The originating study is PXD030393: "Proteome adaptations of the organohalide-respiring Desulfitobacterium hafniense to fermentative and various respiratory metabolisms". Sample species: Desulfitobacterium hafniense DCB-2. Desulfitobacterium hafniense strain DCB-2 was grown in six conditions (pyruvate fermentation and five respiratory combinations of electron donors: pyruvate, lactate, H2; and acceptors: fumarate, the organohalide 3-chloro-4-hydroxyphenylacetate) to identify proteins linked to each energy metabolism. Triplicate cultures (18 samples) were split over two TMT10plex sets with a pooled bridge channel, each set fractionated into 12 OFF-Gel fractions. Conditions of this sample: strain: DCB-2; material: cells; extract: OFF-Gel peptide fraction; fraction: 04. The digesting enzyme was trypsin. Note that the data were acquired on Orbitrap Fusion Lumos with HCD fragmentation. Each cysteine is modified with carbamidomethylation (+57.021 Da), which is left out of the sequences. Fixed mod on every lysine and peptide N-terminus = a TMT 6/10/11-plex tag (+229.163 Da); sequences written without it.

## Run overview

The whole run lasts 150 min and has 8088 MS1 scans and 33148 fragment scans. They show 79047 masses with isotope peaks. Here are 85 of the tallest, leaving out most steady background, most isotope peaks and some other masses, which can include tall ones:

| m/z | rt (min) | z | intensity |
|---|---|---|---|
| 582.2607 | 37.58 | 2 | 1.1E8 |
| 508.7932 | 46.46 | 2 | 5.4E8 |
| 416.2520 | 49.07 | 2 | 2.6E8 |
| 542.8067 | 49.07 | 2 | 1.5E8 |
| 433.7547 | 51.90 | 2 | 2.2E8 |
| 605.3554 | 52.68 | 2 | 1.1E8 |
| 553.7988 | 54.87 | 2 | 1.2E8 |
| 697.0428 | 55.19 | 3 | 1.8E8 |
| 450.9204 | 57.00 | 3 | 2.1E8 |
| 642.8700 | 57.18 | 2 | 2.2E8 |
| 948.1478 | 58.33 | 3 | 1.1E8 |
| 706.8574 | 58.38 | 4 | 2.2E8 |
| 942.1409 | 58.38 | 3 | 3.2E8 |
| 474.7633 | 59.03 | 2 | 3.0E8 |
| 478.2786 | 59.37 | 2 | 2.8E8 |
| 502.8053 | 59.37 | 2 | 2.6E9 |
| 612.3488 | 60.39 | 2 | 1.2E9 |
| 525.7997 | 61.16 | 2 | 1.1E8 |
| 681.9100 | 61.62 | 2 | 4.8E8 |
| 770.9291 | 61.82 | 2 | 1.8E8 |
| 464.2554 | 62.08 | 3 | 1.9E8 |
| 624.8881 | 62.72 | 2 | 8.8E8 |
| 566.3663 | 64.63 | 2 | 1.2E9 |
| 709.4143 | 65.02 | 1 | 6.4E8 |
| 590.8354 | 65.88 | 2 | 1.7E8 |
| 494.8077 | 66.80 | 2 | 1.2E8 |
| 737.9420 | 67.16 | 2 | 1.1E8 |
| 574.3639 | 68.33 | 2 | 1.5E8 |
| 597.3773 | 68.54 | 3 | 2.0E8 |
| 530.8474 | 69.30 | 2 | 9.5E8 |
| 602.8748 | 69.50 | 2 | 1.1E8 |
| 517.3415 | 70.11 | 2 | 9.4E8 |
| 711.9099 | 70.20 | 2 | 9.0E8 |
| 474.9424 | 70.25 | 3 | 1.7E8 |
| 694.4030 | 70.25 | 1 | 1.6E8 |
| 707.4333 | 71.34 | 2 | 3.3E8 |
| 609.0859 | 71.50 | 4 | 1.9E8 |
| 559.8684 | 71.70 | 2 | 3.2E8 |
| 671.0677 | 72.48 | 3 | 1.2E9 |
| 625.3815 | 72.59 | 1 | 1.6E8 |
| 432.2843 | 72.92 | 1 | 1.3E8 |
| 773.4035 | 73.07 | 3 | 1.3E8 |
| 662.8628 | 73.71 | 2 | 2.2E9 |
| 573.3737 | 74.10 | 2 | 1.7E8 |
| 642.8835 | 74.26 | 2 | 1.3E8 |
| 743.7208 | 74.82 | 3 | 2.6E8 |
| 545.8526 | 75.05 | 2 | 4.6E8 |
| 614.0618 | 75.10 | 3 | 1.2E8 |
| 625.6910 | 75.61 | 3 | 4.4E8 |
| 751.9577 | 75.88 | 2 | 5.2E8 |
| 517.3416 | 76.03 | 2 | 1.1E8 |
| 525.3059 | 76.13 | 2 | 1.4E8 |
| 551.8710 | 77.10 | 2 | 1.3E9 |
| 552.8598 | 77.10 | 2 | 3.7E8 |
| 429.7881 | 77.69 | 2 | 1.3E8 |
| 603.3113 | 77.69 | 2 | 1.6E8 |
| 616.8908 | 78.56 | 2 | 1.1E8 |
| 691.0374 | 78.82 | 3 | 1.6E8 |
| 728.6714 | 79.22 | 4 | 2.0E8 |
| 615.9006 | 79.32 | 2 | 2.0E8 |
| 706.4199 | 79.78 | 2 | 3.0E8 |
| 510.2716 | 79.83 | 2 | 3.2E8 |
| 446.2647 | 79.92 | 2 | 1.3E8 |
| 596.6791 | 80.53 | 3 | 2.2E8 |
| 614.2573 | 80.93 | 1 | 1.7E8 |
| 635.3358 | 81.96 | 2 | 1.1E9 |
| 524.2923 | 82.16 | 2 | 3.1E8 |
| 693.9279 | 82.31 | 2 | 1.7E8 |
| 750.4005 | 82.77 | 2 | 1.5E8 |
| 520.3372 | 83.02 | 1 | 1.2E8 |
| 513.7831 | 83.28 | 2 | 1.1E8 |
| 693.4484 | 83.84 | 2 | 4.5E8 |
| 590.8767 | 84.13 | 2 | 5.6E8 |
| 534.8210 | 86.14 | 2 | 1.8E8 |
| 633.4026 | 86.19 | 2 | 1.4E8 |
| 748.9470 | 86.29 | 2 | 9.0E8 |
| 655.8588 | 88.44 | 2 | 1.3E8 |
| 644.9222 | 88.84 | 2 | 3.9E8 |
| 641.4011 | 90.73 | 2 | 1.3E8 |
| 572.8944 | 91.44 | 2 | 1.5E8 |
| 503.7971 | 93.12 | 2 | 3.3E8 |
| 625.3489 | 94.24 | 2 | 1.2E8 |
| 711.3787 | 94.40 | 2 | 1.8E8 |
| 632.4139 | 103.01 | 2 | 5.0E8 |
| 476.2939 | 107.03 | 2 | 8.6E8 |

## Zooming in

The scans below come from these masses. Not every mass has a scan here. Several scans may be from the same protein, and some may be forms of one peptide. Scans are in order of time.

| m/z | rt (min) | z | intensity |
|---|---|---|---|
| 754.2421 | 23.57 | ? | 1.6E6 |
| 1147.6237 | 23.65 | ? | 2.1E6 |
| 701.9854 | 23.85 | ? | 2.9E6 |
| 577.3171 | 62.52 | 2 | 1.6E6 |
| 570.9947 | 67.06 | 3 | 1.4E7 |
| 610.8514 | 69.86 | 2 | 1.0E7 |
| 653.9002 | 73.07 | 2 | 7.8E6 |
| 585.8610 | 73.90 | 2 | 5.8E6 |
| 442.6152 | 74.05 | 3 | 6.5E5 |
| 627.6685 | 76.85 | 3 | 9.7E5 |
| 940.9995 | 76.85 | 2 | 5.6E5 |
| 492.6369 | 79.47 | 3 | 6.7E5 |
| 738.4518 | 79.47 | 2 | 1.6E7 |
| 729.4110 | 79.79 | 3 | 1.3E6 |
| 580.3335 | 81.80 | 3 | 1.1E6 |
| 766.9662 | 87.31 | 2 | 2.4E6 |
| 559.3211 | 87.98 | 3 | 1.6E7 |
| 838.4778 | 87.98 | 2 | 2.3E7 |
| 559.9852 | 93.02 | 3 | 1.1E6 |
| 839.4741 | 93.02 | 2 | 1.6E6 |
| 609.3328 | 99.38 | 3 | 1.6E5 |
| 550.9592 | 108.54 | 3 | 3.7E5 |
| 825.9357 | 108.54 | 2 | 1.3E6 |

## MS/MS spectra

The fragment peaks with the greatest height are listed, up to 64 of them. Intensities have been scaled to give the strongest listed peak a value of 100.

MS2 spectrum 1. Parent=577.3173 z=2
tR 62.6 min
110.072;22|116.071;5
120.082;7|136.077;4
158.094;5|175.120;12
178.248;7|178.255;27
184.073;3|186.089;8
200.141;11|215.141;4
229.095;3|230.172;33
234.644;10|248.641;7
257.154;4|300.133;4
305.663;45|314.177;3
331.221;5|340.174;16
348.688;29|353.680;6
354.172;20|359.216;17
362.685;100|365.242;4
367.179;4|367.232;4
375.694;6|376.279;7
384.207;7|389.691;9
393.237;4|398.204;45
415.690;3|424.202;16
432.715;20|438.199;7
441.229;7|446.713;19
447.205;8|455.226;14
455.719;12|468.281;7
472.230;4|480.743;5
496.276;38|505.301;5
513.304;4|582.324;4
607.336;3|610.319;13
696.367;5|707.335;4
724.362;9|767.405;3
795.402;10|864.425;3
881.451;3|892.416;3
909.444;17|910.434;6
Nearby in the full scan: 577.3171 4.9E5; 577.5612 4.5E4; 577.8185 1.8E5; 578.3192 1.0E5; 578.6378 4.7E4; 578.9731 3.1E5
Explained peaks:
m/z 359.216: b1 +E
m/z 496.276: b2 +H
m/z 610.319: b3 +N
m/z 724.362: b4 +N
m/z 362.685: b4++
m/z 795.402: b5 +A
m/z 398.204: b5++
m/z 909.444: b6 +N
m/z 455.226: b6++
m/z 707.335: b4-NH3
m/z 353.680: b4-H2O++
m/z 354.172: b4-NH3++
m/z 389.691: b5-NH3++
m/z 892.416: b6-NH3
m/z 446.713: b6-NH3++
m/z 331.221: a1
m/z 468.281: a2
m/z 582.324: a3
m/z 696.367: a4
m/z 767.405: a5
m/z 881.451: a6
m/z 158.094: internal NA-CO
m/z 186.089: internal NA
m/z 229.095: internal NN
m/z 300.133: internal NNA
m/z 110.072: imm(H)
m/z 230.172: intact tag
Ranking:
1. EHNNANIL (fairly high)
From: Sugar-phosphate isomerase, RpiB/LacA/LacB family (Dhaf_4828, B8FZ71)

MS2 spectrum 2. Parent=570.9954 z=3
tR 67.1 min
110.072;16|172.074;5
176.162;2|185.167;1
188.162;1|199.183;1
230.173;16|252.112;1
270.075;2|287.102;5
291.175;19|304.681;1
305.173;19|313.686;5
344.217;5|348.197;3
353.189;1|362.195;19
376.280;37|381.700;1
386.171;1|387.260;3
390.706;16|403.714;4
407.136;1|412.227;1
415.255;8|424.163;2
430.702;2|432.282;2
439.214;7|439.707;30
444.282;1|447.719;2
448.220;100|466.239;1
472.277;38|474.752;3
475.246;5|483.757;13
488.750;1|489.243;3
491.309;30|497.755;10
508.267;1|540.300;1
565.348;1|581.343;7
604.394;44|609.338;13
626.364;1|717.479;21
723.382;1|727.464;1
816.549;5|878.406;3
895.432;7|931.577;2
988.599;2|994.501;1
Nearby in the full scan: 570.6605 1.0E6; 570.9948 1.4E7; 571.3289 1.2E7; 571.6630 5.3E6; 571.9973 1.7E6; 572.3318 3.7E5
Explained peaks:
m/z 376.280: y1 +K
m/z 491.309: y2 +D
m/z 604.394: y3 +L
m/z 717.479: y4 +I
m/z 816.549: y5 +V
m/z 931.577: y6 +D
m/z 988.599: y7 +G
m/z 344.217: b1 +N
m/z 415.255: b2 +A
m/z 472.277: b3 +G
m/z 609.338: b4 +H
m/z 305.173: b4++
m/z 723.382: b5 +N
m/z 362.195: b5++
m/z 390.706: b6++ +G
m/z 895.432: b7 +D
m/z 448.220: b7++
m/z 994.501: b8 +V
m/z 497.755: b8++
m/z 353.189: b5-H2O++
m/z 381.700: b6-H2O++
m/z 878.406: b7-NH3
m/z 439.214: b7-H2O++
m/z 439.707: b7-NH3++
m/z 488.750: b8-H2O++
m/z 489.243: b8-NH3++
m/z 387.260: a2
m/z 444.282: a3
m/z 581.343: a4
m/z 172.074: internal NG
m/z 252.112: internal HN
m/z 287.102: internal NGD
m/z 386.171: internal NGDV
m/z 424.163: internal HNGD
m/z 110.072: imm(H)
m/z 230.173: intact tag
Ranking:
1. NAGHNGDVILDK (high)
From: 60 kDa chaperonin (Dhaf_0740, B8FW18)

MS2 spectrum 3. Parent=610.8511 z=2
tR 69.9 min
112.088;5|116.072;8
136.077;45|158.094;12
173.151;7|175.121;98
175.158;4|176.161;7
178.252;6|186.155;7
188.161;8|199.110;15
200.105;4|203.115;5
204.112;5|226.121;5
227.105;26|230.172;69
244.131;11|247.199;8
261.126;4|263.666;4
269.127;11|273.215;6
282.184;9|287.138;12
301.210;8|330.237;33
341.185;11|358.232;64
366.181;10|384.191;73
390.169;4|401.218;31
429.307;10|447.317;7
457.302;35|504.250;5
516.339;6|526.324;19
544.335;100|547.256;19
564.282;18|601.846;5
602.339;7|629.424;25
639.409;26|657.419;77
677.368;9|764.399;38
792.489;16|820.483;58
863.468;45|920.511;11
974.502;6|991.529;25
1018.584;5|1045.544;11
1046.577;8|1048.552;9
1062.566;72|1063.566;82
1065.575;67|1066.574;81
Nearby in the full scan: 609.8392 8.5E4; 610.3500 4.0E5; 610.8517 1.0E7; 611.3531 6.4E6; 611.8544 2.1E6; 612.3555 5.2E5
Explained peaks:
m/z 175.121: y1 +R
m/z 401.218: y3 +PE
m/z 564.282: y4 +Y
m/z 677.368: y5 +I
m/z 764.399: y6 +S
m/z 863.468: y7 +V
m/z 358.232: b1 +Q
m/z 457.302: b2 +V
m/z 544.335: b3 +S
m/z 657.419: b4 +I
m/z 820.483: b5 +Y
m/z 1046.577: b7 +PE
m/z 158.094: y1-NH3
m/z 287.138: y2-NH3
m/z 384.191: y3-NH3
m/z 547.256: y4-NH3
m/z 526.324: b3-H2O
m/z 639.409: b4-H2O
m/z 330.237: a1
m/z 429.307: a2
m/z 516.339: a3
m/z 629.424: a4
m/z 792.489: a5
m/z 1018.584: a7
m/z 601.846: precursor-H2O++
m/z 602.339: precursor-NH3++
m/z 199.110: internal PE-CO
m/z 227.105: internal PE
m/z 261.126: internal YP
m/z 390.169: internal YPE
m/z 112.088: imm(R-NH3)
m/z 136.077: imm(Y)
m/z 230.172: intact tag
Ranking:
1. QVSIYPER (high)
From: Large ribosomal subunit protein bL27 (rpmA, B8FUS1)

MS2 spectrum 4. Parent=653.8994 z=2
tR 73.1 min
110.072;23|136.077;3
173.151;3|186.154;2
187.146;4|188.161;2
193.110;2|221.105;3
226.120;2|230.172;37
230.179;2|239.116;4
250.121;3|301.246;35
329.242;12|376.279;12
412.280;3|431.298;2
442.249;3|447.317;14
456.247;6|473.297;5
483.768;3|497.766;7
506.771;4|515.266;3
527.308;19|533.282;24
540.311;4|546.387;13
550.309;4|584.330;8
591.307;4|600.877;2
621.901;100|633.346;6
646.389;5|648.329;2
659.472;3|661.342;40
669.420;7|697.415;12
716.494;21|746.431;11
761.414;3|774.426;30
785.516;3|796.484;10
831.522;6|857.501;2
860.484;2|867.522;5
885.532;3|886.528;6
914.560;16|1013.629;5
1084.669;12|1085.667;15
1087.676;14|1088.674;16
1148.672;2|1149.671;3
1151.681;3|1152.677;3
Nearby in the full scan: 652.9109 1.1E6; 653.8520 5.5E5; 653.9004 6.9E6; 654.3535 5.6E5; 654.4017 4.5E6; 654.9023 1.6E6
Explained peaks:
m/z 376.279: y1 +K
m/z 447.317: y2 +A
m/z 546.387: y3 +V
m/z 659.472: y4 +I
m/z 716.494: y5 +G
m/z 831.522: y6 +D
m/z 329.242: b1 +V
m/z 591.307: b3 +M[Oxidation]D
m/z 648.329: b4 +G
m/z 761.414: b5 +I
m/z 860.484: b6 +V
m/z 914.560: y7-CH4SO
m/z 412.280: b2-CH4SO
m/z 527.308: b3-CH4SO
m/z 584.330: b4-CH4SO
m/z 697.415: b5-CH4SO
m/z 796.484: b6-CH4SO
m/z 867.522: b7-CH4SO
m/z 301.246: a1
m/z 621.901: precursor-CH4SO++
m/z 230.172: intact tag
Ranking:
1. VM[Oxidation]DGIVAK (high)
From: Proton-translocating NADH-quinone oxidoreductase, chain L (Dhaf_3743, B8FRJ9)

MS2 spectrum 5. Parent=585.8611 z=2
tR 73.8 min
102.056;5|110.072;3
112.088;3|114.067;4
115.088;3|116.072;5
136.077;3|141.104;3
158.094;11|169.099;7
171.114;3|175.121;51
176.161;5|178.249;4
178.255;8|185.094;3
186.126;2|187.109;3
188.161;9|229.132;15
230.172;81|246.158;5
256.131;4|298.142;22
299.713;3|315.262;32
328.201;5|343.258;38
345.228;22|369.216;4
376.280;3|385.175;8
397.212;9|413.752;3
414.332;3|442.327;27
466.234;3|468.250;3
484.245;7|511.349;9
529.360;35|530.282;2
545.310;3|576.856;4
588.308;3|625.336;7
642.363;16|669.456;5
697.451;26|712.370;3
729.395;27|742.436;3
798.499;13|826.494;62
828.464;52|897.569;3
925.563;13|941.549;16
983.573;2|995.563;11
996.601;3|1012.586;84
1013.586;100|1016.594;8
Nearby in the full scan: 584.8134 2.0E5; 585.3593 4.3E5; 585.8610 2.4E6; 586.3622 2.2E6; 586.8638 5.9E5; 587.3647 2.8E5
Explained peaks:
m/z 175.121: y1 +R
m/z 246.158: y2 +A
m/z 345.228: y3 +V
m/z 545.310: y5 +AE
m/z 642.363: y6 +P
m/z 729.395: y7 +S
m/z 828.464: y8 +V
m/z 343.258: b1 +I
m/z 442.327: b2 +V
m/z 529.360: b3 +S
m/z 697.451: b5 +PA
m/z 826.494: b6 +E
m/z 925.563: b7 +V
m/z 996.601: b8 +A
m/z 158.094: y1-NH3
m/z 229.132: y2-NH3
m/z 328.201: y3-NH3
m/z 625.336: y6-NH3
m/z 712.370: y7-NH3
m/z 511.349: b3-H2O
m/z 315.262: a1
m/z 414.332: a2
m/z 669.456: a5
m/z 798.499: a6
m/z 897.569: a7
m/z 576.856: precursor-H2O++
m/z 141.104: internal PA-CO
m/z 169.099: internal PA
m/z 171.114: internal VA
m/z 185.094: internal SP
m/z 187.109: internal VS
m/z 256.131: internal SPA
m/z 298.142: internal PAE
m/z 385.175: internal SPAE
m/z 397.212: internal PAEV
m/z 468.250: internal PAEVA
m/z 102.056: imm(E)
m/z 112.088: imm(R-NH3)
m/z 230.172: intact tag
Ranking:
1. IVSPAEVAR (high)
From: 60 kDa chaperonin (Dhaf_0740, B8FW18)

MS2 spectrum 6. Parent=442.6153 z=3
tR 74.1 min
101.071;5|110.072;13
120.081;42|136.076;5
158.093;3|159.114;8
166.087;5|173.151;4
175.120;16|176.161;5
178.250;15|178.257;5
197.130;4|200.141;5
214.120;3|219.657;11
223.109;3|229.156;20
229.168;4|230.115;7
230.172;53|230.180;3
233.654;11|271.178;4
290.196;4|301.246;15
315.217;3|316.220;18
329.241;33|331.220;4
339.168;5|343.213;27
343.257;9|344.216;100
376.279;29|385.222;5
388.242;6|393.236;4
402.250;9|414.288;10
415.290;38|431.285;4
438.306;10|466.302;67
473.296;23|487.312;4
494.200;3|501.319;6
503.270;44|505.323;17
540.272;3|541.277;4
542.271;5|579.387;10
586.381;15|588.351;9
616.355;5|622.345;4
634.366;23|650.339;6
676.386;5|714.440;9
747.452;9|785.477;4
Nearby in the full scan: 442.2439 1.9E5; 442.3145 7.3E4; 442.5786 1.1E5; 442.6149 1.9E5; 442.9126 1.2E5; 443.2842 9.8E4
Explained peaks:
m/z 376.279: y1 +K
m/z 505.323: y2 +E
m/z 634.366: y3 +E
m/z 747.452: y4 +L
m/z 329.241: b1 +V
m/z 466.302: b2 +H
m/z 233.654: b2++
m/z 579.387: b3 +L
m/z 290.196: b3++
m/z 487.312: y2-H2O
m/z 616.355: y3-H2O
m/z 301.246: a1
m/z 438.306: a2
m/z 110.072: imm(H)
m/z 230.172: intact tag
Ranking:
1. VHLLEEK (high)
From: DegT/DnrJ/EryC1/StrS aminotransferase (Dhaf_1037, B8FZM3)

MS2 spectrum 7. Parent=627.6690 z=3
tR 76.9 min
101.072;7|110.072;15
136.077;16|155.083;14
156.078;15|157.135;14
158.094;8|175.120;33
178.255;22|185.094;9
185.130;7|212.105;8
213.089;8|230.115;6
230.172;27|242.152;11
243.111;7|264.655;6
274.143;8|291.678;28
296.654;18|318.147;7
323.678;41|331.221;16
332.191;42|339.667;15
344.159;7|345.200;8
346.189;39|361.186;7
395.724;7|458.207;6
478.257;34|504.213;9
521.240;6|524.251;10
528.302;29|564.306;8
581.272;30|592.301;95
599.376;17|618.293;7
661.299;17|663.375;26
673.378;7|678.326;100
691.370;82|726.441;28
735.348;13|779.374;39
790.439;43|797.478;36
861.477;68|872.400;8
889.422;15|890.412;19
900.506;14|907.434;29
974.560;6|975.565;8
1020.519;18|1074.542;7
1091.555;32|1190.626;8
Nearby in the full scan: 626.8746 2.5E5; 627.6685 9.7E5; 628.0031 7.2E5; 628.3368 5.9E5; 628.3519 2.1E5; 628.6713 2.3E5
Explained peaks:
m/z 175.120: y1 +R
m/z 361.186: y3 +GE
m/z 524.251: y4 +Y
m/z 581.272: y5 +G
m/z 678.326: y6 +P
m/z 339.667: y6++
m/z 779.374: y7 +T
m/z 907.434: y8 +Q
m/z 1020.519: y9 +I
m/z 1091.555: y10 +A
m/z 1190.626: y11 +V
m/z 331.221: b1 +T
m/z 478.257: b2 +M[Oxidation]
m/z 592.301: b3 +N
m/z 691.370: b4 +V
m/z 790.439: b5 +V
m/z 861.477: b6 +A
m/z 974.560: b7 +I
m/z 158.094: y1-NH3
m/z 344.159: y3-NH3
m/z 661.299: y6-NH3
m/z 889.422: y8-H2O
m/z 890.412: y8-NH3
m/z 528.302: b3-CH4SO
m/z 726.441: b5-CH4SO
m/z 797.478: b6-CH4SO
m/z 564.306: a3
m/z 663.375: a4
m/z 155.083: internal PG
m/z 157.135: internal AI-CO
m/z 185.130: internal AI
m/z 212.105: internal QT-H2O
m/z 230.115: internal QT
m/z 242.152: internal IQ
m/z 318.147: internal PGY
m/z 504.213: internal PGYGE
m/z 101.072: imm(Q)
m/z 136.077: imm(Y)
m/z 230.172: intact tag
Ranking:
1. TM[Oxidation]NVVAIQTPGYGER (high)
From: 60 kDa chaperonin (Dhaf_0740, B8FW18)

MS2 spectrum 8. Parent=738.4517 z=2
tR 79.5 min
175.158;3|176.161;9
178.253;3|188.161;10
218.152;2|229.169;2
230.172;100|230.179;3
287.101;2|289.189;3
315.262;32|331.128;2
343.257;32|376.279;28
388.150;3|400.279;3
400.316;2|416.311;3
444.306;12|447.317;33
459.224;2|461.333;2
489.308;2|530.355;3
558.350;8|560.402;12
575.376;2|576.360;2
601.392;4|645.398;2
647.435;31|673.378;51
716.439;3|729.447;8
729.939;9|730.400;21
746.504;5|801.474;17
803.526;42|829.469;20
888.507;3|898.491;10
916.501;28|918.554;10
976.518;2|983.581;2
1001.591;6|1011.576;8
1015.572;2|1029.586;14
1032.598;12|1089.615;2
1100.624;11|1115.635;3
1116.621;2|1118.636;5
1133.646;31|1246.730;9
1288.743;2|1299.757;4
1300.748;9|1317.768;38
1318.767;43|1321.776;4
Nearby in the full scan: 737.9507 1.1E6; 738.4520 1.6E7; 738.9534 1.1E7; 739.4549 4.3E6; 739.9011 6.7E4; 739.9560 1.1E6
Explained peaks:
m/z 376.279: y1 +K
m/z 447.317: y2 +A
m/z 560.402: y3 +I
m/z 647.435: y4 +S
m/z 746.504: y5 +V
m/z 803.526: y6 +G
m/z 918.554: y7 +D
m/z 1032.598: y8 +N
m/z 1133.646: y9 +T
m/z 343.257: b1 +I
m/z 444.306: b2 +T
m/z 558.350: b3 +N
m/z 673.378: b4 +D
m/z 730.400: b5 +G
m/z 829.469: b6 +V
m/z 916.501: b7 +S
m/z 1029.586: b8 +I
m/z 1100.624: b9 +A
m/z 1015.572: y8-NH3
m/z 1115.635: y9-H2O
m/z 1116.621: y9-NH3
m/z 898.491: b7-H2O
m/z 1011.576: b8-H2O
m/z 315.262: a1
m/z 416.311: a2
m/z 530.355: a3
m/z 801.474: a6
m/z 888.507: a7
m/z 1001.591: a8
m/z 729.447: precursor-H2O++
m/z 729.939: precursor-NH3++
m/z 287.101: internal NDG
m/z 331.128: internal TND
m/z 388.150: internal TNDG
m/z 230.172: intact tag
Ranking:
1. ITNDGVSIAK (high)
From: 60 kDa chaperonin (Dhaf_0740, B8FW18)

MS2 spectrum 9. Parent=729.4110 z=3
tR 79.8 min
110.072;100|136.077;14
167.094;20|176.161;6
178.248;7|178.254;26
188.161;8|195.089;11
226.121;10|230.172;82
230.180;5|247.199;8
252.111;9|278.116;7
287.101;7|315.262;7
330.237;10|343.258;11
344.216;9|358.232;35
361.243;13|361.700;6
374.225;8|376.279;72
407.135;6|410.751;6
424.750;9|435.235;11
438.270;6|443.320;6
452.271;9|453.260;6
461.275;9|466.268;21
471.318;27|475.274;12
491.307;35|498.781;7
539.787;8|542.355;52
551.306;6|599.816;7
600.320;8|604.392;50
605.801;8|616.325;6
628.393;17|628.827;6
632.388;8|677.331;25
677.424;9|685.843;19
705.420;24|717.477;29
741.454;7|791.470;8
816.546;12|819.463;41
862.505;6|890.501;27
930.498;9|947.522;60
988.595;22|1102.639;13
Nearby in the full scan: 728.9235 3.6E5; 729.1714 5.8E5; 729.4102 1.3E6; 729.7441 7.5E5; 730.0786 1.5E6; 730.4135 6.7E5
Compared with scan 2, this peptide measures about 475.25 Da heavier. Recurring here: scan 2's y1, y2, y3, y4, y5 and y7. Shifted by that mass, divided by the ion's charge: scan 2's b1 to 819.463 (b5 here), b2 to 890.501 (b6 here), b3 to 947.522 (b7 here), b5++ to 599.816 (b9++ here), b7++ to 685.843 (b11++ here).
Explained peaks:
m/z 376.279: y1 +K
m/z 491.307: y2 +D
m/z 604.392: y3 +L
m/z 717.477: y4 +I
m/z 816.546: y5 +V
m/z 988.595: y7 +GD
m/z 1102.639: y8 +N
m/z 358.232: b1 +Q
m/z 471.318: b2 +I
m/z 542.355: b3 +A
m/z 705.420: b4 +Y
m/z 819.463: b5 +N
m/z 890.501: b6 +A
m/z 947.522: b7 +G
m/z 599.816: b9++ +HN
m/z 685.843: b11++ +GD
m/z 930.498: b7-NH3
m/z 677.331: b11-NH3++
m/z 330.237: a1
m/z 443.320: a2
m/z 677.424: a4
m/z 791.470: a5
m/z 862.505: a6
m/z 167.094: internal GH-CO
m/z 195.089: internal GH
m/z 252.111: internal HN
m/z 278.116: internal YN
m/z 287.101: internal NGD
m/z 110.072: imm(H)
m/z 136.077: imm(Y)
m/z 230.172: intact tag
m/z 600.320: b9++ M+1
Ranking:
1. QIAYNAGHNGDVILDK (high)
From: 60 kDa chaperonin (Dhaf_0740, B8FW18)

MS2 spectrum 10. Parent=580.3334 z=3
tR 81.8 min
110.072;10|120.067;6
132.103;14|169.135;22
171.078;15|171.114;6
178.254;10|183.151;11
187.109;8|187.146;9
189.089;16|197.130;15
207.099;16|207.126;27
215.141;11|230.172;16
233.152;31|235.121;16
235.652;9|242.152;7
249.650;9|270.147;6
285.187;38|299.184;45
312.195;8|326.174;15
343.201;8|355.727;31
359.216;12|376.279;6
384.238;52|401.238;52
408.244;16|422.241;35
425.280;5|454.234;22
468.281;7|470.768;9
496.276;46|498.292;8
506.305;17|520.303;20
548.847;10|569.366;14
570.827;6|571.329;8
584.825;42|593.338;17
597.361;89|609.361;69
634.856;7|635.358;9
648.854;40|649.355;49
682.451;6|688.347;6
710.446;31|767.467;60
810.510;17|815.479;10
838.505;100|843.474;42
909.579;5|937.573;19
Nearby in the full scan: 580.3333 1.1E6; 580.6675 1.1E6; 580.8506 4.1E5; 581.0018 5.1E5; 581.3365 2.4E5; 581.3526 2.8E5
Explained peaks:
m/z 132.103: y1 +L
m/z 233.152: y2 +T
m/z 359.216: b1 +E
m/z 496.276: b2 +H
m/z 609.361: b3 +I
m/z 843.474: b5 +PH
m/z 422.241: b5++
m/z 470.768: b6++ +P
m/z 520.303: b7++ +V
m/z 584.825: b8++ +E
m/z 648.854: b9++ +Q
m/z 215.141: y2-H2O
m/z 425.280: y4-H2O
m/z 468.281: a2
m/z 815.479: a5
m/z 312.195: internal PLT
m/z 326.174: internal PVE
m/z 454.234: internal PVEQ
m/z 688.347: internal PHPVEQ
m/z 110.072: imm(H)
m/z 230.172: intact tag
m/z 649.355: b9++ M+1
Ranking:
1. EHIPHPVEQPLTL (high)
From: Uncharacterized protein (Dhaf_0589, B8FV09)

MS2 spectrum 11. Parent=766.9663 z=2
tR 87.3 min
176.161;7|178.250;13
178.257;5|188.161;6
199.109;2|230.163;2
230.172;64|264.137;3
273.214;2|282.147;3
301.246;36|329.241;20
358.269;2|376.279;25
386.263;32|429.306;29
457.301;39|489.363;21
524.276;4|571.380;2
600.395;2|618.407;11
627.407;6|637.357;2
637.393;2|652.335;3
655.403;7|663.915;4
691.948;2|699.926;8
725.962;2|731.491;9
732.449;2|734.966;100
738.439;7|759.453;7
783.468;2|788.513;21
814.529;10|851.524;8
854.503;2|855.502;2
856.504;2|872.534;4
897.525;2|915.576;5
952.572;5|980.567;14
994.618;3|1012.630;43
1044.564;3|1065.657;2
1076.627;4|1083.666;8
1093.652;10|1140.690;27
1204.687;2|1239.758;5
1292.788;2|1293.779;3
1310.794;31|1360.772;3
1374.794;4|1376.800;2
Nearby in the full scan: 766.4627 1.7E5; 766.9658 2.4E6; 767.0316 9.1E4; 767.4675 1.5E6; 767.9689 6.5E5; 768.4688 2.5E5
Explained peaks:
m/z 376.279: y1 +K
m/z 489.363: y2 +L
m/z 618.407: y3 +E
m/z 731.491: y4 +L
m/z 1076.627: y7 +PTM[Oxidation]
m/z 1204.687: y9 +GA
m/z 329.241: b1 +V
m/z 386.263: b2 +G
m/z 457.301: b3 +A
m/z 655.403: b5 +PT
m/z 1044.564: b8 +M[Oxidation]LE
m/z 600.395: y3-H2O
m/z 814.529: y5-CH4SO
m/z 915.576: y6-CH4SO
m/z 1012.630: y7-CH4SO
m/z 1083.666: y8-CH4SO
m/z 1140.690: y9-CH4SO
m/z 637.393: b5-H2O
m/z 738.439: b6-CH4SO
m/z 851.524: b7-CH4SO
m/z 980.567: b8-CH4SO
m/z 1093.652: b9-CH4SO
m/z 301.246: a1
m/z 358.269: a2
m/z 429.306: a3
m/z 627.407: a5
m/z 734.966: precursor-CH4SO++
m/z 230.172: intact tag
Ranking:
1. VGAPTM[Oxidation]LELK (high)
From: 60 kDa chaperonin (Dhaf_0740, B8FW18)

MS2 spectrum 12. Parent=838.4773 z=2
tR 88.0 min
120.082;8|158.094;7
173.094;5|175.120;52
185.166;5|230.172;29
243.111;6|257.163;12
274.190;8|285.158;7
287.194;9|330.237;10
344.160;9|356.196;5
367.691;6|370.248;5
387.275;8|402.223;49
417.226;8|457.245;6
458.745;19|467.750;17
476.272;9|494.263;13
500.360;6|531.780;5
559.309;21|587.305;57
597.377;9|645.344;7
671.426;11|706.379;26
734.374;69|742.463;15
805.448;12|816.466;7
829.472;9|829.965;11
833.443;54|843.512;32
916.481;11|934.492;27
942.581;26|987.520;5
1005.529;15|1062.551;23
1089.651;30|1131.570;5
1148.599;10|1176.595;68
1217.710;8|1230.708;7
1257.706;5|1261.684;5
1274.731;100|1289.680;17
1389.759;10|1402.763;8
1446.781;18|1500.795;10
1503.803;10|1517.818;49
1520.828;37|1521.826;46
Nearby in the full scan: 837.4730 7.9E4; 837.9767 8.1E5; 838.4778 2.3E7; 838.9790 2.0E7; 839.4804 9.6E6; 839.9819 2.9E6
Explained peaks:
m/z 175.120: y1 +R
m/z 274.190: y2 +V
m/z 387.275: y3 +I
m/z 500.360: y4 +I
m/z 671.426: y6 +GN
m/z 742.463: y7 +A
m/z 843.512: y8 +T
m/z 942.581: y9 +V
m/z 1089.651: y10 +F
m/z 1217.710: y11 +Q
m/z 1274.731: y12 +G
m/z 1389.759: y13 +D
m/z 287.194: b1 +G
m/z 402.223: b2 +D
m/z 587.305: b4 +GQ
m/z 734.374: b5 +F
m/z 833.443: b6 +V
m/z 934.492: b7 +T
m/z 1005.529: b8 +A
m/z 1062.551: b9 +G
m/z 1176.595: b10 +N
m/z 1289.680: b11 +I
m/z 1402.763: b12 +I
m/z 158.094: y1-NH3
m/z 257.163: y2-NH3
m/z 370.248: y3-NH3
m/z 597.377: y5-NH3
m/z 1257.706: y12-NH3
m/z 916.481: b7-H2O
m/z 987.520: b8-H2O
m/z 559.309: a4
m/z 706.379: a5
m/z 805.448: a6
m/z 1148.599: a10
m/z 1261.684: a11
m/z 829.472: precursor-H2O++
m/z 829.965: precursor-NH3++
m/z 173.094: internal TA
m/z 243.111: internal AGN
m/z 285.158: internal GNI
m/z 344.160: internal TAGN
m/z 356.196: internal AGNI
m/z 120.082: imm(F)
m/z 230.172: intact tag
Ranking:
1. GDGQFVTAGNIIVR (high)
From: Large ribosomal subunit protein bL27 (rpmA, B8FUS1)

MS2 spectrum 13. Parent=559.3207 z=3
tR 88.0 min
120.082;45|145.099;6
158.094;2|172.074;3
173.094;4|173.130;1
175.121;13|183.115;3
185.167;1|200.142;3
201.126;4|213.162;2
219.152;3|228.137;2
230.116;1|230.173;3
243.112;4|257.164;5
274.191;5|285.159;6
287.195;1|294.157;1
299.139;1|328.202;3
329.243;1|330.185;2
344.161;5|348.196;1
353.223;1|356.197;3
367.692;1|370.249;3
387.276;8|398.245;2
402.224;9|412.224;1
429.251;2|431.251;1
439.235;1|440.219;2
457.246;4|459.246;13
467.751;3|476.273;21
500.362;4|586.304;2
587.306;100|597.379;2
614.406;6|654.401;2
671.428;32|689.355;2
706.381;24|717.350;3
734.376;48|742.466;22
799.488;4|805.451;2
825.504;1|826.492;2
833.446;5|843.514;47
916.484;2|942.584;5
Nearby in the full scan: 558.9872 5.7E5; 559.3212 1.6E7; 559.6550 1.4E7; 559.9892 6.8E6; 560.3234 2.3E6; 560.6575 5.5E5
Same neutral mass as scan 12, in a different charge state and at about the same time. Recurring here: scan 12's y1, y2, y3, y4, y6, y7, y8 and y9.
Explained peaks:
m/z 175.121: y1 +R
m/z 274.191: y2 +V
m/z 387.276: y3 +I
m/z 500.362: y4 +I
m/z 614.406: y5 +N
m/z 671.428: y6 +G
m/z 742.466: y7 +A
m/z 843.514: y8 +T
m/z 942.584: y9 +V
m/z 287.195: b1 +G
m/z 402.224: b2 +D
m/z 459.246: b3 +G
m/z 587.306: b4 +Q
m/z 734.376: b5 +F
m/z 833.446: b6 +V
m/z 158.094: y1-NH3
m/z 257.164: y2-NH3
m/z 370.249: y3-NH3
m/z 597.379: y5-NH3
m/z 654.401: y6-NH3
m/z 825.504: y8-H2O
m/z 826.492: y8-NH3
m/z 717.350: b5-NH3
m/z 916.484: b7-H2O
m/z 431.251: a3
m/z 706.381: a5
m/z 805.451: a6
m/z 145.099: internal TA-CO
m/z 172.074: internal GN
m/z 173.094: internal TA
m/z 173.130: internal VT-CO
m/z 183.115: internal VT-H2O
m/z 185.167: internal IV-CO
m/z 200.142: internal NI-CO
m/z 201.126: internal VT
m/z 213.162: internal IV
m/z 228.137: internal NI
m/z 230.116: internal TAG
m/z 243.112: internal AGN
m/z 285.159: internal GNI
m/z 330.185: internal FVT-H2O
m/z 344.161: internal TAGN
m/z 348.196: internal FVT
m/z 356.197: internal AGNI
m/z 398.245: internal GNII
m/z 120.082: imm(F)
m/z 230.173: intact tag
Ranking:
1. GDGQFVTAGNIIVR (high)
From: Large ribosomal subunit protein bL27 (rpmA, B8FUS1)

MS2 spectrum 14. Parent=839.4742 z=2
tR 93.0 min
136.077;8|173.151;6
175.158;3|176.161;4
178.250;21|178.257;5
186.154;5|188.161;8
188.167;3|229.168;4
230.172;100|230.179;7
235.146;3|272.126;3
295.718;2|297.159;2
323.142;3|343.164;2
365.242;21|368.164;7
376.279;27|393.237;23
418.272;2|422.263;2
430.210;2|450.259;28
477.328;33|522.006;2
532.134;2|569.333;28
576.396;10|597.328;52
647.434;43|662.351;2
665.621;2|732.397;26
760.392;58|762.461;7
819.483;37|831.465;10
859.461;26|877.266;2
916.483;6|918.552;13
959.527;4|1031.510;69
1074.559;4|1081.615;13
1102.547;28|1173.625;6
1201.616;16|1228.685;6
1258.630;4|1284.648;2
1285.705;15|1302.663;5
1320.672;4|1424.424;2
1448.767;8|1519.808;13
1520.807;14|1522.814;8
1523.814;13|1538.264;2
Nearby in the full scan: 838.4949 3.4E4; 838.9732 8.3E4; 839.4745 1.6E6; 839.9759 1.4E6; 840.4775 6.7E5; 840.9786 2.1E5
Explained peaks:
m/z 376.279: y1 +K
m/z 477.328: y2 +T
m/z 576.396: y3 +V
m/z 647.434: y4 +A
m/z 762.461: y5 +D
m/z 819.483: y6 +G
m/z 918.552: y7 +V
m/z 1081.615: y8 +Y
m/z 1228.685: y9 +F
m/z 1285.705: y10 +G
m/z 393.237: b1 +Y
m/z 450.259: b2 +G
m/z 597.328: b3 +F
m/z 760.392: b4 +Y
m/z 859.461: b5 +V
m/z 916.483: b6 +G
m/z 1031.510: b7 +D
m/z 1102.547: b8 +A
m/z 1201.616: b9 +V
m/z 1302.663: b10 +T
m/z 1284.648: b10-H2O
m/z 365.242: a1
m/z 422.263: a2
m/z 569.333: a3
m/z 732.397: a4
m/z 831.465: a5
m/z 1074.559: a8
m/z 1173.625: a9
m/z 272.126: internal VGD
m/z 343.164: internal VGDA
m/z 368.164: internal GFY
m/z 136.077: imm(Y)
m/z 230.172: intact tag
Ranking:
1. YGFYVGDAVTK (high)
From: Sugar-phosphate isomerase, RpiB/LacA/LacB family (Dhaf_4828, B8FZ71)

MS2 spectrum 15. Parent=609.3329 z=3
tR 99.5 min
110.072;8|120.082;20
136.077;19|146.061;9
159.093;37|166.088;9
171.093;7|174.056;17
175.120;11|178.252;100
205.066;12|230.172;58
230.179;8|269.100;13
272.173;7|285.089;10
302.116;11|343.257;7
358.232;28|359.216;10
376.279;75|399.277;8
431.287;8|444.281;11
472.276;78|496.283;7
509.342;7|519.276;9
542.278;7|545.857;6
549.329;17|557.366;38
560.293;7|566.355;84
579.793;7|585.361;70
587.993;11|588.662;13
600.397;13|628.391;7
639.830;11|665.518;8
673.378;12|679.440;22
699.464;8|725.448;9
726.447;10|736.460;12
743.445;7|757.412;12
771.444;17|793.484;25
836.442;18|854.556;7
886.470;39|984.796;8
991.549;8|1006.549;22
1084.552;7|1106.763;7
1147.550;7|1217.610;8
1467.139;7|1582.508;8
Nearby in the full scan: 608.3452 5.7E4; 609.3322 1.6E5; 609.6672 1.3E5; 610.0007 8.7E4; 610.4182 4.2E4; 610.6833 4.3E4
Explained peaks:
m/z 376.279: y1 +K
m/z 566.355: y2 +W[Trp->Kynurenin]
m/z 679.440: y3 +L
m/z 736.460: y4 +G
m/z 793.484: y5 +G
m/z 358.232: b1 +Q
m/z 472.276: b2 +N
m/z 585.361: b3 +I
m/z 771.444: b4 +W
m/z 886.470: b5 +D
m/z 1147.550: b8 +M[Oxidation]GG
m/z 549.329: y2-NH3
m/z 991.549: y7-CH4SO
m/z 519.276: y7-H2O++
m/z 444.281: a2
m/z 557.366: a3
m/z 743.445: a4
m/z 205.066: internal M[Oxidation]G
m/z 302.116: internal WD
m/z 159.093: imm(W)
m/z 230.172: intact tag
Ranking:
1. QNIWDM[Oxidation]GGLW[Trp->Kynurenin]K (fairly high)
From: Proton-translocating NADH-quinone oxidoreductase, chain L (Dhaf_3743, B8FRJ9)

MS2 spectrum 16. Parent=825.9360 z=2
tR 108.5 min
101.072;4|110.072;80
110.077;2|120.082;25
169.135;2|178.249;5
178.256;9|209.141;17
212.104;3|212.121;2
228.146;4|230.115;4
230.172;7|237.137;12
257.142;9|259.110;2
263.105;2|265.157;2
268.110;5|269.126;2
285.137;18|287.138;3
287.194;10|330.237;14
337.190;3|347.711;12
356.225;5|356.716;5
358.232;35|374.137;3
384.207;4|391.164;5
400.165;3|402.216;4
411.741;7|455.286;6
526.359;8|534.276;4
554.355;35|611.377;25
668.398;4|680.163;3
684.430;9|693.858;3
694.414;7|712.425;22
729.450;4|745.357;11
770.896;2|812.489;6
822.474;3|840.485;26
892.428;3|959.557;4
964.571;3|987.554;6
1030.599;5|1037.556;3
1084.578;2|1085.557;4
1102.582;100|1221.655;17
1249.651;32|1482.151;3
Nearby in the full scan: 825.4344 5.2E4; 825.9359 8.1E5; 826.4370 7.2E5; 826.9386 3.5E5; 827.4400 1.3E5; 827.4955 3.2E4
Explained peaks:
m/z 265.157: y2 +VF
m/z 402.216: y3 +H
m/z 287.194: b1 +G
m/z 358.232: b2 +A
m/z 455.286: b3 +P
m/z 554.355: b4 +V
m/z 611.377: b5 +G
m/z 712.425: b6 +T
m/z 840.485: b7 +Q
m/z 987.554: b8 +F
m/z 1102.582: b9 +D
m/z 1249.651: b10 +F
m/z 693.858: b11++ +H
m/z 384.207: y3-H2O
m/z 694.414: b6-H2O
m/z 822.474: b7-H2O
m/z 1084.578: b9-H2O
m/z 1085.557: b9-NH3
m/z 330.237: a2
m/z 526.359: a4
m/z 684.430: a6
m/z 812.489: a7
m/z 959.557: a8
m/z 1221.655: a10
m/z 209.141: internal HV-CO
m/z 212.104: internal TQ-H2O
m/z 230.115: internal TQ
m/z 237.137: internal HV
m/z 257.142: internal FH-CO
m/z 263.105: internal FD
m/z 269.126: internal GTQ-H2O
m/z 285.137: internal FH
m/z 287.138: internal GTQ
m/z 391.164: internal QFD
m/z 400.165: internal DFH
m/z 101.072: imm(Q)
m/z 110.072: imm(H)
m/z 120.082: imm(F)
m/z 230.172: intact tag
Ranking:
1. GAPVGTQFDFHVF (high)
From: DegT/DnrJ/EryC1/StrS aminotransferase (Dhaf_1037, B8FZM3)

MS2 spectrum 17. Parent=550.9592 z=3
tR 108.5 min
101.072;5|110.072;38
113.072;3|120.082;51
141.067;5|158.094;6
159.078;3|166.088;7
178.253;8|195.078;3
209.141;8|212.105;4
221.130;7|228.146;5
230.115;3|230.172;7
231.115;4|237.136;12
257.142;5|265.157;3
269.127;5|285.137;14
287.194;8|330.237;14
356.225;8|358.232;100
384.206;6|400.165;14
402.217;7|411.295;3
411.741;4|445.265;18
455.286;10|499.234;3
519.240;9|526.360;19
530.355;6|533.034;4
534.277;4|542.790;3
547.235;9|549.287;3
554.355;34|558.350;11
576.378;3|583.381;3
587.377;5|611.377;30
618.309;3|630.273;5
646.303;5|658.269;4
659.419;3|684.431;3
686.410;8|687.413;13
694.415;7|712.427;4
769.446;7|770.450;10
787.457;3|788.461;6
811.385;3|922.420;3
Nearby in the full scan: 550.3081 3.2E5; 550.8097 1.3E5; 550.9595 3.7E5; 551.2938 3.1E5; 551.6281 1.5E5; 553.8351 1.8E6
The same neutral mass as scan 16, at another charge and at about the same time. Recurring here: scan 16's b1, b2, b3, b4, b5, b6, y2 and y3.
Explained peaks:
m/z 166.088: y1 +F
m/z 265.157: y2 +V
m/z 402.217: y3 +H
m/z 549.287: y4 +F
m/z 811.385: y6 +FD
m/z 287.194: b1 +G
m/z 358.232: b2 +A
m/z 455.286: b3 +P
m/z 554.355: b4 +V
m/z 611.377: b5 +G
m/z 712.427: b6 +T
m/z 384.206: y3-H2O
m/z 646.303: y5-H2O
m/z 922.420: y7-NH3
m/z 694.415: b6-H2O
m/z 330.237: a2
m/z 526.360: a4
m/z 583.381: a5
m/z 684.431: a6
m/z 141.067: internal GT-H2O
m/z 159.078: internal GT
m/z 209.141: internal HV-CO
m/z 212.105: internal TQ-H2O
m/z 230.115: internal TQ
m/z 237.136: internal HV
m/z 257.142: internal FH-CO
m/z 285.137: internal FH
m/z 400.165: internal DFH
m/z 499.234: internal DFHV
m/z 547.235: internal FDFH
m/z 101.072: imm(Q)
m/z 110.072: imm(H)
m/z 120.082: imm(F)
m/z 230.172: intact tag
Ranking:
1. GAPVGTQFDFHVF (high)
From: DegT/DnrJ/EryC1/StrS aminotransferase (Dhaf_1037, B8FZM3)

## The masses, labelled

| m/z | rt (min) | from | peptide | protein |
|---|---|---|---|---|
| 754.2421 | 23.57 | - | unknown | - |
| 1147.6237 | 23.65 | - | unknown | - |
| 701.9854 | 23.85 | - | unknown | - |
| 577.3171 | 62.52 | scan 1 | EHNNANIL | Sugar-phosphate isomerase, RpiB/LacA/LacB family (B8FZ71) |
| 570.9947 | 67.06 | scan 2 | NAGHNGDVILDK | 60 kDa chaperonin (B8FW18) |
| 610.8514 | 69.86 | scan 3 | QVSIYPER | rpmA |
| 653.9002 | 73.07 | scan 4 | VM[Oxidation]DGIVAK | Proton-translocating NADH-quinone oxidoreductase, chain L (B8FRJ9) |
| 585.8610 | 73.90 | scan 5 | IVSPAEVAR | 60 kDa chaperonin (B8FW18) |
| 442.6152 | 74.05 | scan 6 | VHLLEEK | DegT/DnrJ/EryC1/StrS aminotransferase (B8FZM3) |
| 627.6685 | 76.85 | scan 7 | TM[Oxidation]NVVAIQTPGYGER | 60 kDa chaperonin (B8FW18) |
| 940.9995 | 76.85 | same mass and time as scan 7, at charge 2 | TM[Oxidation]NVVAIQTPGYGER | 60 kDa chaperonin (B8FW18) |
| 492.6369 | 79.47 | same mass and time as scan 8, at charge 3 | ITNDGVSIAK | 60 kDa chaperonin (B8FW18) |
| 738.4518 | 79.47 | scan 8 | ITNDGVSIAK | 60 kDa chaperonin (B8FW18) |
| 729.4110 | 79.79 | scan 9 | QIAYNAGHNGDVILDK | 60 kDa chaperonin (B8FW18) |
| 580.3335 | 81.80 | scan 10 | EHIPHPVEQPLTL | Uncharacterized protein (B8FV09) |
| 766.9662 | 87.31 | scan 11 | VGAPTM[Oxidation]LELK | 60 kDa chaperonin (B8FW18) |
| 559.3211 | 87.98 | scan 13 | GDGQFVTAGNIIVR | rpmA |
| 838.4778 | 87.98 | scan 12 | GDGQFVTAGNIIVR | rpmA |
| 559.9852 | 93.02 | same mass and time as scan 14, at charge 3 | YGFYVGDAVTK | Sugar-phosphate isomerase, RpiB/LacA/LacB family (B8FZ71) |
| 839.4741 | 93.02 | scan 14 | YGFYVGDAVTK | Sugar-phosphate isomerase, RpiB/LacA/LacB family (B8FZ71) |
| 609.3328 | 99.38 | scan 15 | QNIWDM[Oxidation]GGLW[Trp->Kynurenin]K | Proton-translocating NADH-quinone oxidoreductase, chain L (B8FRJ9) |
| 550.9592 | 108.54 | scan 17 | GAPVGTQFDFHVF | DegT/DnrJ/EryC1/StrS aminotransferase (B8FZM3) |
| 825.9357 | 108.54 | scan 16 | GAPVGTQFDFHVF | DegT/DnrJ/EryC1/StrS aminotransferase (B8FZM3) |

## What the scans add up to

- Scans 1 and 14: 2 peptides of Sugar-phosphate isomerase, RpiB/LacA/LacB family (Dhaf_4828, B8FZ71). These scans cover residues 45-55 and 97-104 of its 149 residues.
- Scans 2, 5, 7, 8, 9 and 11: 6 peptides of 60 kDa chaperonin (Dhaf_0740, B8FW18). These scans cover residues 48-57, 137-145, 268-282, 379-388 and 451-466 of its 523 residues.
- Scans 3, 12 and 13: 2 peptides of Large ribosomal subunit protein bL27 (rpmA, B8FUS1). These scans cover residues 34-47 and 86-93 of its 98 residues.
- Scans 4 and 15: 2 peptides of Proton-translocating NADH-quinone oxidoreductase, chain L (Dhaf_3743, B8FRJ9). These scans cover residues 379-389 and 570-577 of its 651 residues.
- Scans 6, 16 and 17: 2 peptides of DegT/DnrJ/EryC1/StrS aminotransferase (Dhaf_1037, B8FZM3). These scans cover residues 36-42 and 169-181 of its 389 residues.